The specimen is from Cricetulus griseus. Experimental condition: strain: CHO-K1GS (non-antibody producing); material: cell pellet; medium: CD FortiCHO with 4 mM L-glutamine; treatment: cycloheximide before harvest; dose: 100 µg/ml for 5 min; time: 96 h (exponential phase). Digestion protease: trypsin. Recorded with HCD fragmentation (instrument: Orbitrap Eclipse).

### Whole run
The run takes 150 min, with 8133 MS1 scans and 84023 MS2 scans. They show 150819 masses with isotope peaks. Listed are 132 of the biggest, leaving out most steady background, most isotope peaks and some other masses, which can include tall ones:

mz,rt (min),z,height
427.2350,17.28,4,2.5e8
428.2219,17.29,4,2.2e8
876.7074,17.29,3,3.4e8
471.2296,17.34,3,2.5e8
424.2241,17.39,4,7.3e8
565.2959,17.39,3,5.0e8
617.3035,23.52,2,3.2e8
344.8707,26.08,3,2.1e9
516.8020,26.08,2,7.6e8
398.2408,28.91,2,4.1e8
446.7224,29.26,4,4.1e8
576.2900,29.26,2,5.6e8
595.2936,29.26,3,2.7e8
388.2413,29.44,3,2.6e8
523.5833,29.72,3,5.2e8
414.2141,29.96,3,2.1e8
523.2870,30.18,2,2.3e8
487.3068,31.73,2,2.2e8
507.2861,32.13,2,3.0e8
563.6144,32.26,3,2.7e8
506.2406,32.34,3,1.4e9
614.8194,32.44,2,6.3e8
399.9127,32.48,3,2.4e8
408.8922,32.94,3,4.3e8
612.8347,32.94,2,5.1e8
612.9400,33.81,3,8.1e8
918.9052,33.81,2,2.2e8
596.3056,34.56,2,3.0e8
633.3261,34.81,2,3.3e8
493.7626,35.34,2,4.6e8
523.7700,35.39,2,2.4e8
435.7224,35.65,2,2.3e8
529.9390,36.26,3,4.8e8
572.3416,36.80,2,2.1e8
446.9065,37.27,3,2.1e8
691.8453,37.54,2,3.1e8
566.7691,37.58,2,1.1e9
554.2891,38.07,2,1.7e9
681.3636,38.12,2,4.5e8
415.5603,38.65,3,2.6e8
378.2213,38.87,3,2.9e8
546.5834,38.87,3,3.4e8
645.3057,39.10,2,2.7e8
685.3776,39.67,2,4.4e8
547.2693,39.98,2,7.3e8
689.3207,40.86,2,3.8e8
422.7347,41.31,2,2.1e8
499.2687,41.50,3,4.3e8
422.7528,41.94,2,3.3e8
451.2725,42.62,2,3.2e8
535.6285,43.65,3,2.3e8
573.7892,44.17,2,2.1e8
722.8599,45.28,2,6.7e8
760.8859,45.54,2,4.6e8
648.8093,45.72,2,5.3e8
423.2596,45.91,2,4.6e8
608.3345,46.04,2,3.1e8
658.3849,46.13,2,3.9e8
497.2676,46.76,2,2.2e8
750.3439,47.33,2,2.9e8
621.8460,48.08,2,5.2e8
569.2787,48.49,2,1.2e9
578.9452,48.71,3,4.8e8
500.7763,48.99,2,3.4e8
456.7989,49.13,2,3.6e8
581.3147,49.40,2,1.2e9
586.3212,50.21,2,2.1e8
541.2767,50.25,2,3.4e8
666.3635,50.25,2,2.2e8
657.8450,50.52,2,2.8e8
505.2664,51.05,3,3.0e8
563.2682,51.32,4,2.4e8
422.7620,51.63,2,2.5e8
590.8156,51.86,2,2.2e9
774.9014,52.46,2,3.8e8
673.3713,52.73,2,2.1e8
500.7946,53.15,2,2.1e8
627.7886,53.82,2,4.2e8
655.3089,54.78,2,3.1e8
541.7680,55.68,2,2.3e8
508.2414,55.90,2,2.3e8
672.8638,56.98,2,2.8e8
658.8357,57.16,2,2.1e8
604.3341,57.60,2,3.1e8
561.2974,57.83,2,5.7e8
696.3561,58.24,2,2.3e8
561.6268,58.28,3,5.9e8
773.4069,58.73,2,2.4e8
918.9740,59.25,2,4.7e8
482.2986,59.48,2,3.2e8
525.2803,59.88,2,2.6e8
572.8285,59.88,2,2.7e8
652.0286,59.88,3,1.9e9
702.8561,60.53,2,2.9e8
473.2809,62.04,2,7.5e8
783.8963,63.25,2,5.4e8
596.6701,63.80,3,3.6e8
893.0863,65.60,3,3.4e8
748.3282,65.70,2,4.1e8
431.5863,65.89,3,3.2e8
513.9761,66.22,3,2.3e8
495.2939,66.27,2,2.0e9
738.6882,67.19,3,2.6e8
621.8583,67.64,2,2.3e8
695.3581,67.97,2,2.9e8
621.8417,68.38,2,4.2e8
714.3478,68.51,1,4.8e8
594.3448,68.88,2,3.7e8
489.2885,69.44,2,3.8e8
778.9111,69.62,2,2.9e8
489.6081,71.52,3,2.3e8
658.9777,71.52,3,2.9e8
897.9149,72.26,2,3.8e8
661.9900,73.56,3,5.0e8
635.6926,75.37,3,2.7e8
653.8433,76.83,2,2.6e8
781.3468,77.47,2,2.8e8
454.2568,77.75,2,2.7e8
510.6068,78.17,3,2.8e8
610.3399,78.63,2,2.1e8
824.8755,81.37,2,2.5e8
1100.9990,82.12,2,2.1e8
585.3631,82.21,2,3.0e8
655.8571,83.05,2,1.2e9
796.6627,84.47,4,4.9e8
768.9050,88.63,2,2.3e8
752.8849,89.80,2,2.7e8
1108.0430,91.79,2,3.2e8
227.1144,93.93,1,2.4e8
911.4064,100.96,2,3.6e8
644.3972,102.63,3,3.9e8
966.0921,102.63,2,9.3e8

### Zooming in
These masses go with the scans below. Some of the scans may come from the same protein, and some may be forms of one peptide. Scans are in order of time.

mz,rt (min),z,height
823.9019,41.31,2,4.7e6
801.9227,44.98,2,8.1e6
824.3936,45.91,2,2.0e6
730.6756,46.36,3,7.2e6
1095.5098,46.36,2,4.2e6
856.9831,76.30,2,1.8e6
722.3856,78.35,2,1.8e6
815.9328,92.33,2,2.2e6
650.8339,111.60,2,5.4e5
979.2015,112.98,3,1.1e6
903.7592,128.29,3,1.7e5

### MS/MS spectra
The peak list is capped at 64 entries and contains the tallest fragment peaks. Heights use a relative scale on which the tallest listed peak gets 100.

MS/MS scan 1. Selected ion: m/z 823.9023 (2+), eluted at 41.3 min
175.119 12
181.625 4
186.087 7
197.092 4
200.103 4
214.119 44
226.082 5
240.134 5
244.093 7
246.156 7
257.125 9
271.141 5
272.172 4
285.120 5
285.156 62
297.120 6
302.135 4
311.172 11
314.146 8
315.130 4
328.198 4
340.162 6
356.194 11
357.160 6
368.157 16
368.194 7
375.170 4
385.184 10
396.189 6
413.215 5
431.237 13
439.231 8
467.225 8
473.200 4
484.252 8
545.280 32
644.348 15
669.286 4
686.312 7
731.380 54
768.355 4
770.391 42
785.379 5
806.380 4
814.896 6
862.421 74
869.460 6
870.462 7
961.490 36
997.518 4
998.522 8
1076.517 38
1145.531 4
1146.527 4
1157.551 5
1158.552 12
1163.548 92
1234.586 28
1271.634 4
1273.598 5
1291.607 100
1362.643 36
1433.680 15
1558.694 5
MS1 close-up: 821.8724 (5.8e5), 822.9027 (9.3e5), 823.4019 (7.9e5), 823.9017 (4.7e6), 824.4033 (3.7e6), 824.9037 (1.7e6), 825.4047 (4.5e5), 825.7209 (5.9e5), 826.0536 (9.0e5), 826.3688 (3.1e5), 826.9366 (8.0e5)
Candidate: VNAAGASDVMSVNGQAR (0.99)
Fragment annotation: 175.119 y1 | 186.087 NA internal | 197.092 b2-NH3 | 200.103 QA internal | 214.119 b2 | 246.156 y2 | 257.125 NAA internal | 271.141 VNG internal | 285.156 b3 | 302.135 SDV internal | 314.146 NAAG internal | 328.198 a4 | 356.194 b4 | 396.189 b5-NH3 | 413.215 b5 | 431.237 y4 | 467.225 b6-NH3 | 484.252 b6 | 545.280 y5 | 644.348 y6 | 669.286 b8-NH3 | 686.312 b8 | 731.380 y7 | 768.355 b9-NH3 | 785.379 b9 | 814.896 parent-H2O²⁺ | 862.421 y8 | 961.490 y9 | 1076.517 y10 | 1145.531 y11-H2O | 1146.527 y11-NH3 | 1163.548 y11 | 1234.586 y12 | 1291.607 y13 | 1362.643 y14 | 1433.680 y15

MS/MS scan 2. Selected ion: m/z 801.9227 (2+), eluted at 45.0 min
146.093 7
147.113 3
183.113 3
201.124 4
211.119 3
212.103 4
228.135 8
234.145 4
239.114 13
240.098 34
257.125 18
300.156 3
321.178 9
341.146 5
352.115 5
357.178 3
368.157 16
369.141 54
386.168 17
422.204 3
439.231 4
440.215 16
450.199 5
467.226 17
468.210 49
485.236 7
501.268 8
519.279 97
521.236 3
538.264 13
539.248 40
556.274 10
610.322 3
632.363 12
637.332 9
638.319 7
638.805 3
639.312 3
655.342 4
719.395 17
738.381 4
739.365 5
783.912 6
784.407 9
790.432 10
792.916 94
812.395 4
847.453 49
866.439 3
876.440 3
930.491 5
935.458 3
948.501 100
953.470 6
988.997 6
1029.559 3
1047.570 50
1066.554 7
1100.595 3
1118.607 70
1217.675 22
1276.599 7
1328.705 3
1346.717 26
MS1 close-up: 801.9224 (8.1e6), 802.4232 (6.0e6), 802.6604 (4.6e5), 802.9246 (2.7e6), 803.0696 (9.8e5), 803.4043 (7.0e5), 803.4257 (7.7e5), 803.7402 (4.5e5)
Candidate: QQEVAVTGASLPTSSK (0.99)
Fragment annotation: 147.113 y1 | 183.113 VT-H2O internal | 201.124 VT internal | 234.145 y2 | 239.114 b2-H2O | 240.098 b2-NH3 | 257.125 b2 | 300.156 EVA internal | 321.178 y3 | 357.178 QEV internal | 368.157 b3-H2O | 369.141 b3-NH3 | 386.168 b3 | 467.226 b4-H2O | 468.210 b4-NH3 | 485.236 b4 | 501.268 y5-H2O | 519.279 y5 | 538.264 b5-H2O | 539.248 b5-NH3 | 556.274 b5 | 632.363 y6 | 637.332 b6-H2O | 638.319 b6-NH3 | 655.342 b6 | 719.395 y7 | 738.381 b7-H2O | 739.365 b7-NH3 | 790.432 y8 | 792.916 parent-H2O²⁺ | 847.453 y9 | 866.439 b9-H2O | 930.491 y10-H2O | 948.501 y10 | 953.470 b10-H2O | 1029.559 y11-H2O | 1047.570 y11 | 1066.554 b11-H2O | 1100.595 y12-H2O | 1118.607 y12 | 1217.675 y13 | 1328.705 y14-H2O | 1346.717 y14

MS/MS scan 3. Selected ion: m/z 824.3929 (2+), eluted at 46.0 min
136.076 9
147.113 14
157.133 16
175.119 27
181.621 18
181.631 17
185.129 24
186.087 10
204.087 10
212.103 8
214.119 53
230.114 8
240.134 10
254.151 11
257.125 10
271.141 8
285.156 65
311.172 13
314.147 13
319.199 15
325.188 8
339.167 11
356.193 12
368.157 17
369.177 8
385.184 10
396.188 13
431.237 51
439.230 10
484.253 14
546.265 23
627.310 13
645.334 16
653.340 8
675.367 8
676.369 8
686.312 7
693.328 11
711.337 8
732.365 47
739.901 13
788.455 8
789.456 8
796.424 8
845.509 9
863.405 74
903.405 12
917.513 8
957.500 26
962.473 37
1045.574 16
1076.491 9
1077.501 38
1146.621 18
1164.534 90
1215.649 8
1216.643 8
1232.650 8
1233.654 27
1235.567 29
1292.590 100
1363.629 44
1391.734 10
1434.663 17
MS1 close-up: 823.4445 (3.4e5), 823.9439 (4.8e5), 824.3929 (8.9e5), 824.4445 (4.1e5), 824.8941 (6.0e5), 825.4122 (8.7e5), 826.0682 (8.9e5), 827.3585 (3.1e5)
Against scan 1, this peptide measures about 0.98 Da heavier. The peaks in common include scan 1's b2, b3, b4, b6, b8, y1 and y4. Shifted by that mass: that scan's y5 to 546.265, y6 to 645.334, y7 to 732.365, y8 to 863.405, y9 to 962.473.
Candidate: VNAAGASDVMSVN(deam)GQAR (0.99)
Fragment annotation: 175.119 y1 | 186.087 NA internal | 214.119 b2 | 257.125 NAA internal | 271.141 AAGA internal | 285.156 b3 | 314.147 NAAG internal | 339.167 b4-NH3 | 356.193 b4 | 396.188 b5-NH3 | 431.237 y4 | 484.253 b6 | 546.265 y5 | 645.334 y6 | 686.312 b8 | 732.365 y7 | 863.405 y8 | 962.473 y9 | 1077.501 y10 | 1164.534 y11 | 1235.567 y12 | 1292.590 y13 | 1363.629 y14 | 1434.663 y15

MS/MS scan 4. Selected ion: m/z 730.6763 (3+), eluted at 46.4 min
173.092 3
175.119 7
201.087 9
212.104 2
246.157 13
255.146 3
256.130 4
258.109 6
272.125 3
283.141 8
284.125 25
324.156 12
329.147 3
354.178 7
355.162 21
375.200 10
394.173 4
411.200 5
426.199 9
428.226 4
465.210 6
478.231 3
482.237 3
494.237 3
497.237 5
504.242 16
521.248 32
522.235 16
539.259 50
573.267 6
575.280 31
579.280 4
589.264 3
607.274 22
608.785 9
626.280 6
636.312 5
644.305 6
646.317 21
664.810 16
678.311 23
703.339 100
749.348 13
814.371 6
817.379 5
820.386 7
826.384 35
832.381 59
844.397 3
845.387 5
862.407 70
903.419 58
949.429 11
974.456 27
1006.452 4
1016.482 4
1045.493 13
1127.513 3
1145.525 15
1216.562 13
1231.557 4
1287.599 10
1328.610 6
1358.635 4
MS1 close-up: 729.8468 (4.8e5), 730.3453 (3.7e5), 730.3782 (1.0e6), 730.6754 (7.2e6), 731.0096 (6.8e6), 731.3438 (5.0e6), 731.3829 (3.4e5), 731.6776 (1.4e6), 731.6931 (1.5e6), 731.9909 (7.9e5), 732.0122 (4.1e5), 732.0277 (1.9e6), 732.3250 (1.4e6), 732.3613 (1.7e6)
Candidate: GPGAAGQPPEPGEAAAEGAAEEAR (0.95)
Fragment annotation: 173.092 EA-CO internal | 175.119 y1 | 201.087 EA internal | 212.104 b3 | 246.157 y2 | 255.146 a4 | 258.109 GEA internal | 272.125 EAA internal | 283.141 b4 | 284.125 EPG internal | 324.156 PPE internal | 329.147 GEAA internal | 354.178 b5 | 355.162 PGEA internal | 375.200 y3 | 411.200 b6 | 426.199 PGEAA internal | 478.231 PPEPG internal | 482.237 PGAAGQ internal | 497.237 PGEAAA internal | 504.242 y4 | 521.248 b7-H2O | 522.235 b7-NH3 | 539.259 b7 | 575.280 y5 | 607.274 y13-H2O²⁺ | 636.312 b8 | 646.317 y6 | 664.810 y14²⁺ | 703.339 y7 | 814.371 y8-H2O | 817.379 y17-H2O²⁺ | 826.384 y17²⁺ | 832.381 y8 | 844.397 b10-H2O | 845.387 b10-NH3 | 862.407 b10 | 903.419 y9 | 974.456 y10 | 1016.482 b12 | 1045.493 y11 | 1127.513 b13-H2O | 1145.525 b13 | 1216.562 b14 | 1231.557 y13 | 1287.599 b15 | 1328.610 y14 | 1358.635 b16

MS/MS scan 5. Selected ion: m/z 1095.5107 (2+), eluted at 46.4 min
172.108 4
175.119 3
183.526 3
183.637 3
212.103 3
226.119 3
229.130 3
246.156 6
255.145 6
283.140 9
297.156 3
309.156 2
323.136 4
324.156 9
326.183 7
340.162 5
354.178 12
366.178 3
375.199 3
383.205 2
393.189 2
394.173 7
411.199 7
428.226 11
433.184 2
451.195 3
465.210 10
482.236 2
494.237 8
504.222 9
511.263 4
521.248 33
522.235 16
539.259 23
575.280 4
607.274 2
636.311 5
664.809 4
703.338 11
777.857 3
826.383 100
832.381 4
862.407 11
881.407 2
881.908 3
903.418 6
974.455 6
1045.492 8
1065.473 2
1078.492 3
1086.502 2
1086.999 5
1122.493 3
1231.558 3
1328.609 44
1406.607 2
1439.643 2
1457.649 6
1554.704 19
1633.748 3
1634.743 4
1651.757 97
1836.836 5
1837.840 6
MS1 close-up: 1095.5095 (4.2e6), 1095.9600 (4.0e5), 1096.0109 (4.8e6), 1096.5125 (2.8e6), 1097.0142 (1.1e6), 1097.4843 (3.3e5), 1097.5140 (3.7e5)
The same neutral mass as scan 4, at another charge and at about the same time. Recurring here: scan 4's y8, y9, y10, y11, y13, y14, y14²⁺ and y17²⁺.
Candidate: GPGAAGQPPEPGEAAAEGAAEEAR (0.99)
Fragment annotation: 175.119 y1 | 212.103 b3 | 226.119 QP internal | 229.130 y2-NH3 | 246.156 y2 | 255.145 a4 | 283.140 b4 | 297.156 PGAA internal | 324.156 PPE internal | 326.183 a5 | 354.178 b5 | 375.199 y3 | 383.205 a6 | 393.189 b6-H2O | 411.199 b6 | 482.236 PGAAGQ internal | 511.263 a7 | 521.248 b7-H2O | 522.235 b7-NH3 | 539.259 b7 | 575.280 y5 | 607.274 y13-H2O²⁺ | 636.311 b8 | 664.809 y14²⁺ | 703.338 y7 | 777.857 y16²⁺ | 826.383 y17²⁺ | 832.381 y8 | 862.407 b10 | 881.407 y18-H2O²⁺ | 881.908 y18-H2O²⁺ M+1 | 903.418 y9 | 974.455 y10 | 1045.492 y11 | 1086.502 parent-H2O²⁺ | 1086.999 parent-NH3²⁺ | 1231.558 y13 | 1328.609 y14 | 1439.643 y15-H2O | 1457.649 y15 | 1554.704 y16 | 1633.748 y17-H2O | 1634.743 y17-NH3 | 1651.757 y17 | 1836.836 y19 | 1837.840 y19 M+1

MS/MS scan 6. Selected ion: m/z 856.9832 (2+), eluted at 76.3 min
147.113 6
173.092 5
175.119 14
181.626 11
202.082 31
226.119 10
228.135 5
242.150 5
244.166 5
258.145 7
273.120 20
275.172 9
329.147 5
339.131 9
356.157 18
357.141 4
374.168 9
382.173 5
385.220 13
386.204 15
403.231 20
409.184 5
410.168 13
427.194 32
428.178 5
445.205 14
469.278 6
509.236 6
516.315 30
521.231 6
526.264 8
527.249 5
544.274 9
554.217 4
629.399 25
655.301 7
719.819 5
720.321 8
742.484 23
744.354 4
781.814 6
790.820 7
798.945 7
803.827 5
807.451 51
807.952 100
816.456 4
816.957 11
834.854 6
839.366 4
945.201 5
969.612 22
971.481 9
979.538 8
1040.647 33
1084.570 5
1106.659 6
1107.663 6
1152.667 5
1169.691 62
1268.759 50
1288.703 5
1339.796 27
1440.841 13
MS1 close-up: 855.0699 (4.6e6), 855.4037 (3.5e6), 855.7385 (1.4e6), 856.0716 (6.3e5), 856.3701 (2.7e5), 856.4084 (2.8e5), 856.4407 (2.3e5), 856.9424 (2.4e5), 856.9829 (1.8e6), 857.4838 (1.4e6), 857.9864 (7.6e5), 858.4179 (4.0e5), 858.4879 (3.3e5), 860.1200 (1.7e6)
Candidate: SNATAVEANILLLQQK (0.99)
Fragment annotation: 147.113 y1 | 173.092 AT internal | 202.082 b2 | 228.135 NI internal | 242.150 LQ internal | 258.145 y2-NH3 | 273.120 b3 | 275.172 y2 | 356.157 b4-H2O | 357.141 b4-NH3 | 374.168 b4 | 385.220 y3-H2O | 386.204 y3-NH3 | 403.231 y3 | 427.194 b5-H2O | 428.178 b5-NH3 | 445.205 b5 | 516.315 y4 | 526.264 b6-H2O | 527.249 b6-NH3 | 544.274 b6 | 629.399 y5 | 655.301 b7-H2O | 742.484 y6 | 744.354 b8 | 969.612 y8 | 971.481 b10 | 1040.647 y9 | 1084.570 b11 | 1152.667 y10-NH3 | 1169.691 y10 | 1268.759 y11 | 1339.796 y12 | 1440.841 y13

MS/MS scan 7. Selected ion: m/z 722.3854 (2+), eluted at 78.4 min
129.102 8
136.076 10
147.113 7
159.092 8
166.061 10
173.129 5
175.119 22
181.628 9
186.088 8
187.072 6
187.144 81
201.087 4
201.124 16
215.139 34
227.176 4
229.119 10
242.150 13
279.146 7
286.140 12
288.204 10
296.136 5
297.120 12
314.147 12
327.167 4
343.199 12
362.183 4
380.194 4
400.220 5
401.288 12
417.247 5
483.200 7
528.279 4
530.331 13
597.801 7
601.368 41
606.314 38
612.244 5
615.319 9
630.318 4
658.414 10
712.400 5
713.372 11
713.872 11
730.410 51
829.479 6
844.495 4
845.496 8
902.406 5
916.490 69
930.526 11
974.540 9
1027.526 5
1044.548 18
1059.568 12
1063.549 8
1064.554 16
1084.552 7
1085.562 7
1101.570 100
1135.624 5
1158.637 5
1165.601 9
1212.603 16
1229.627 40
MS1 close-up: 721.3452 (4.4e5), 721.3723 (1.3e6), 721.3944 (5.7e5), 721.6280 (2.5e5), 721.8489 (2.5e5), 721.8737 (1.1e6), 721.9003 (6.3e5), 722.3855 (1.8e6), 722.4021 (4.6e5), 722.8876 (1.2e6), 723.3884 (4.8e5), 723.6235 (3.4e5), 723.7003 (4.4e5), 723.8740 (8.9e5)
Candidate: TLQGQWEAELLR (0.99)
Fragment annotation: 159.092 imm(W) | 175.119 y1 | 186.088 QG internal | 187.144 a2 | 201.087 EA internal | 215.139 b2 | 227.176 LL internal | 242.150 LQ internal | 288.204 y2 | 314.147 QGQ internal | 343.199 b3 | 400.220 b4 | 401.288 y3 | 528.279 b5 | 530.331 y4 | 601.368 y5 | 606.314 y10-H2O²⁺ | 615.319 y10²⁺ | 712.400 y6-H2O | 713.872 parent-NH3²⁺ | 730.410 y6 | 916.490 y7 | 1027.526 y8-NH3 | 1044.548 y8 | 1084.552 y9-NH3 | 1085.562 y9-NH3 M+1 | 1101.570 y9 | 1212.603 y10-NH3 | 1229.627 y10

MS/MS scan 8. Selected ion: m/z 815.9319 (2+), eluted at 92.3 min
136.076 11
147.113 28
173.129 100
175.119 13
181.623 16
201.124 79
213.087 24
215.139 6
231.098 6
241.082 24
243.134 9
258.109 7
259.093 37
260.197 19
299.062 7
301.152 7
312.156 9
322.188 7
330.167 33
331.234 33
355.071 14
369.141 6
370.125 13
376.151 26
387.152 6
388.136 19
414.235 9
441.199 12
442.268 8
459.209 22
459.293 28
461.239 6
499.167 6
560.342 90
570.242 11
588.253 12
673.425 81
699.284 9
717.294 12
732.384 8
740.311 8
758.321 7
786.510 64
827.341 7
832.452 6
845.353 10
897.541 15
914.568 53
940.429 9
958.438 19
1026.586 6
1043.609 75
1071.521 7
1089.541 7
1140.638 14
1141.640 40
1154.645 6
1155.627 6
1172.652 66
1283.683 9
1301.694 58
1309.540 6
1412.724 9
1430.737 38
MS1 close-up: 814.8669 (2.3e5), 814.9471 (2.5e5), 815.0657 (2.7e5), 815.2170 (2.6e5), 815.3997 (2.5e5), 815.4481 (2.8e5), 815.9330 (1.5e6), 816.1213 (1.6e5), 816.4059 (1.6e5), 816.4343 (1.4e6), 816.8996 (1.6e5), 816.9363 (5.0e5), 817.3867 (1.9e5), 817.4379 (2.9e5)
Candidate: SLEEEEQLLTQALK (0.99)
Fragment annotation: 147.113 y1 | 173.129 a2 | 201.124 b2 | 215.139 LT internal | 231.098 EE-CO internal | 241.082 EE-H2O internal | 243.134 LE internal | 258.109 EQ internal | 259.093 EE internal | 260.197 y2 | 301.152 TQA internal | 312.156 b3-H2O | 330.167 b3 | 331.234 y3 | 369.141 EEQ-H2O internal | 370.125 EEE-H2O internal | 387.152 EEQ internal | 388.136 EEE internal | 414.235 LTQA internal | 441.199 b4-H2O | 442.268 y4-NH3 | 459.209 b4 | 459.293 y4 | 560.342 y5 | 570.242 b5-H2O | 588.253 b5 | 673.425 y6 | 699.284 b6-H2O | 717.294 b6 | 786.510 y7 | 827.341 b7-H2O | 845.353 b7 | 897.541 y8-NH3 | 914.568 y8 | 940.429 b8-H2O | 958.438 b8 | 1026.586 y9-NH3 | 1043.609 y9 | 1071.521 b9 | 1154.645 y10-H2O | 1155.627 y10-NH3 | 1172.652 y10 | 1283.683 y11-H2O | 1301.694 y11 | 1412.724 y12-H2O | 1430.737 y12

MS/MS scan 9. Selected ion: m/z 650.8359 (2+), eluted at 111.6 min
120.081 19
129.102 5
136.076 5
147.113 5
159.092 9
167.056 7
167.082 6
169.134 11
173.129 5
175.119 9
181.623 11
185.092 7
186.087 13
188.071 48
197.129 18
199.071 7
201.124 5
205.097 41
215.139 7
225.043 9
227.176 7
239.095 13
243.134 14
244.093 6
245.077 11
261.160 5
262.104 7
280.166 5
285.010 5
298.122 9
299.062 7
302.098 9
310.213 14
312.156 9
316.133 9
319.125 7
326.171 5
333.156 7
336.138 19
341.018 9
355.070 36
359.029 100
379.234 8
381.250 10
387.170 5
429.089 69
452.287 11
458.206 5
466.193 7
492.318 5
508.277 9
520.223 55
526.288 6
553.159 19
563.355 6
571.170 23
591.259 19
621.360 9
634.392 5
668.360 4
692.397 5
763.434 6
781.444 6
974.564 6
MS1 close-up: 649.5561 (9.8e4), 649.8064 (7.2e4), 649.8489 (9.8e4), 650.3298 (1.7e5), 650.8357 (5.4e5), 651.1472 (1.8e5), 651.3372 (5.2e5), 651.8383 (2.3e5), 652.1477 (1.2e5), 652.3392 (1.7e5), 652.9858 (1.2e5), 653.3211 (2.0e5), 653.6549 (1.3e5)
Candidate: ESLPVIAAPSMW (0.90)
Fragment annotation: 159.092 imm(W) | 199.071 b2-H2O | 205.097 y1 | 298.122 PSM-H2O internal | 310.213 LPV internal | 312.156 b3-H2O | 316.133 PSM internal | 336.138 y2 | 381.250 PVIA internal | 387.170 APSM internal | 452.287 PVIAA internal | 508.277 b5-H2O | 520.223 y4 | 526.288 b5 | 591.259 y5 | 621.360 b6-H2O | 692.397 b7-H2O | 763.434 b8-H2O | 781.444 b8

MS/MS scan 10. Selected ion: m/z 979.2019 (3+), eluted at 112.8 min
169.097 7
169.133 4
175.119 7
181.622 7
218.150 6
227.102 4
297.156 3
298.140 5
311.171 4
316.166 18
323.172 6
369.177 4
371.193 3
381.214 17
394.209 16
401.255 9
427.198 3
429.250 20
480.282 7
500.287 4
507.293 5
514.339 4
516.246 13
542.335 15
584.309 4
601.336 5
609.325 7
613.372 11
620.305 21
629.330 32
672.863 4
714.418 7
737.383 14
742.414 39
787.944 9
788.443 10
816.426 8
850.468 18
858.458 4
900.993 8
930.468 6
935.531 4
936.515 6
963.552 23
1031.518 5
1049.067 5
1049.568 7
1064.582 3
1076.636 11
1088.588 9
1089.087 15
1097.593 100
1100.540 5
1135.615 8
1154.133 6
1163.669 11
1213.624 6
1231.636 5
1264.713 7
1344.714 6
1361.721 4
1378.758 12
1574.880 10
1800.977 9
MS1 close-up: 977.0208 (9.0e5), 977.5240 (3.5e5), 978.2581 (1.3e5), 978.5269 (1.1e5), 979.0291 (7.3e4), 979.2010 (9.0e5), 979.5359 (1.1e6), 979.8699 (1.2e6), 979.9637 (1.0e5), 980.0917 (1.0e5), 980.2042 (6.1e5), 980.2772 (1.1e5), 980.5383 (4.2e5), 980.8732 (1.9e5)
Candidate: AEPAFILPPQAPEPVNTSILLQEVYAK (0.99)
Fragment annotation: 169.097 PA internal | 218.150 y2 | 227.102 EP internal | 297.156 PQA internal | 298.140 b3 | 311.171 PVN internal | 316.166 PAF internal | 323.172 PPQ internal | 369.177 b4 | 371.193 LQE internal | 381.214 y3 | 394.209 PPQA internal | 429.250 PAFI internal | 480.282 y4 | 516.246 b5 | 542.335 PAFIL internal | 601.336 a6 | 609.325 y5 | 620.305 PPQAPE internal | 629.330 b6 | 714.418 a7 | 737.383 y6 | 742.414 b7 | 787.944 y14²⁺ | 788.443 y14²⁺ M+1 | 850.468 y7 | 900.993 y16²⁺ | 936.515 b9 | 963.552 y8 | 1049.067 y19²⁺ | 1049.568 y19²⁺ M+1 | 1064.582 b10 | 1076.636 y9 | 1088.588 y20-H2O²⁺ | 1089.087 y20-NH3²⁺ | 1097.593 y20²⁺ | 1135.615 b11 | 1154.133 y21²⁺ | 1163.669 y10 | 1264.713 y11 | 1361.721 b13 | 1378.758 y12 | 1574.880 y14 | 1800.977 y16

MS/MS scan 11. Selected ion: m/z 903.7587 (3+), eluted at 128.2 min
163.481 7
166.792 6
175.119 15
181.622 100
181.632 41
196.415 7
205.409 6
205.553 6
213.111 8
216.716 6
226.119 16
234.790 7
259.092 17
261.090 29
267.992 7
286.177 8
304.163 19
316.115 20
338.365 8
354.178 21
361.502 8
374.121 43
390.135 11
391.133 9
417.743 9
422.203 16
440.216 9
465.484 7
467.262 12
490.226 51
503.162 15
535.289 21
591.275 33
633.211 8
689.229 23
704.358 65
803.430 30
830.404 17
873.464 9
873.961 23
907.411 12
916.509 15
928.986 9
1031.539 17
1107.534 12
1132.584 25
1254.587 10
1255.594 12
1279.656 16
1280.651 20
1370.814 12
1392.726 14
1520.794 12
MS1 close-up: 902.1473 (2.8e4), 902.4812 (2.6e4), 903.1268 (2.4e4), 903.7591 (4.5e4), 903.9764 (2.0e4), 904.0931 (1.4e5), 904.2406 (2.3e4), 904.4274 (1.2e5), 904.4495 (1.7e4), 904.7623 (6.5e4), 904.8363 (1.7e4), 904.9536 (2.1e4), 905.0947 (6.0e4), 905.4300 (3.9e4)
Candidate: (pyro)-QMMEEGFQPQQLFTDLVLTGEER (0.99)
Fragment annotation: 175.119 y1 | 226.119 QP internal | 259.092 EE internal | 261.090 ME internal | 304.163 y2 | 316.115 EEG internal | 354.178 QPQ internal | 374.121 b3 | 390.135 MEE internal | 467.262 PQQL internal | 490.226 y4 | 503.162 b4 | 591.275 y5 | 689.229 b6 | 704.358 y6 | 803.430 y7 | 873.464 y15²⁺ | 916.509 y8 | 928.986 y16-NH3²⁺ | 1031.539 y9 | 1132.584 y10 | 1279.656 y11 | 1280.651 y11 M+1 | 1392.726 y12 | 1520.794 y13

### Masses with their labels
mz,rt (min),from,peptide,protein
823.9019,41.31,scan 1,VNAAGASDVMSVNGQAR,Golgi resident protein GCP60 (A0A8C2LIF3)
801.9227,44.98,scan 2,QQEVAVTGASLPTSSK,Golgi resident protein GCP60 (A0A8C2LIF3)
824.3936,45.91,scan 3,VNAAGASDVMSVN(deam)GQAR,Golgi resident protein GCP60 (A0A8C2LIF3)
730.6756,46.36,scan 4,GPGAAGQPPEPGEAAAEGAAEEAR,Golgi resident protein GCP60 (A0A8C2LIF3)
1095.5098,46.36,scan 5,GPGAAGQPPEPGEAAAEGAAEEAR,Golgi resident protein GCP60 (A0A8C2LIF3)
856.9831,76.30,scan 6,SNATAVEANILLLQQK,DNA-directed RNA polymerase (G3HF40)
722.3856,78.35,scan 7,TLQGQWEAELLR,DNA-directed RNA polymerase (G3HF40)
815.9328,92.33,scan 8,SLEEEEQLLTQALK,DNA-directed RNA polymerase (G3HF40)
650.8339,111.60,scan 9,ESLPVIAAPSMW,Golgi resident protein GCP60 (A0A8C2LIF3)
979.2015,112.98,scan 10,AEPAFILPPQAPEPVNTSILLQEVYAK,DNA-directed RNA polymerase (G3HF40)
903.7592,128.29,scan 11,(pyro)-QMMEEGFQPQQLFTDLVLTGEER,DNA-directed RNA polymerase (G3HF40)

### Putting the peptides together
- Scans 1, 2, 3, 4, 5 and 9: 4 peptides of Golgi resident protein GCP60 (A0A8C2LIF3). These scans cover residues 47-70, 304-336 and 361-372 of its 525 residues.
- Scans 6, 7, 8, 10 and 11: 5 peptides of DNA-directed RNA polymerase (I79_009193, G3HF40). These scans cover residues 151-164, 178-193, 290-312, 322-348 and 404-415 of its 1232 residues.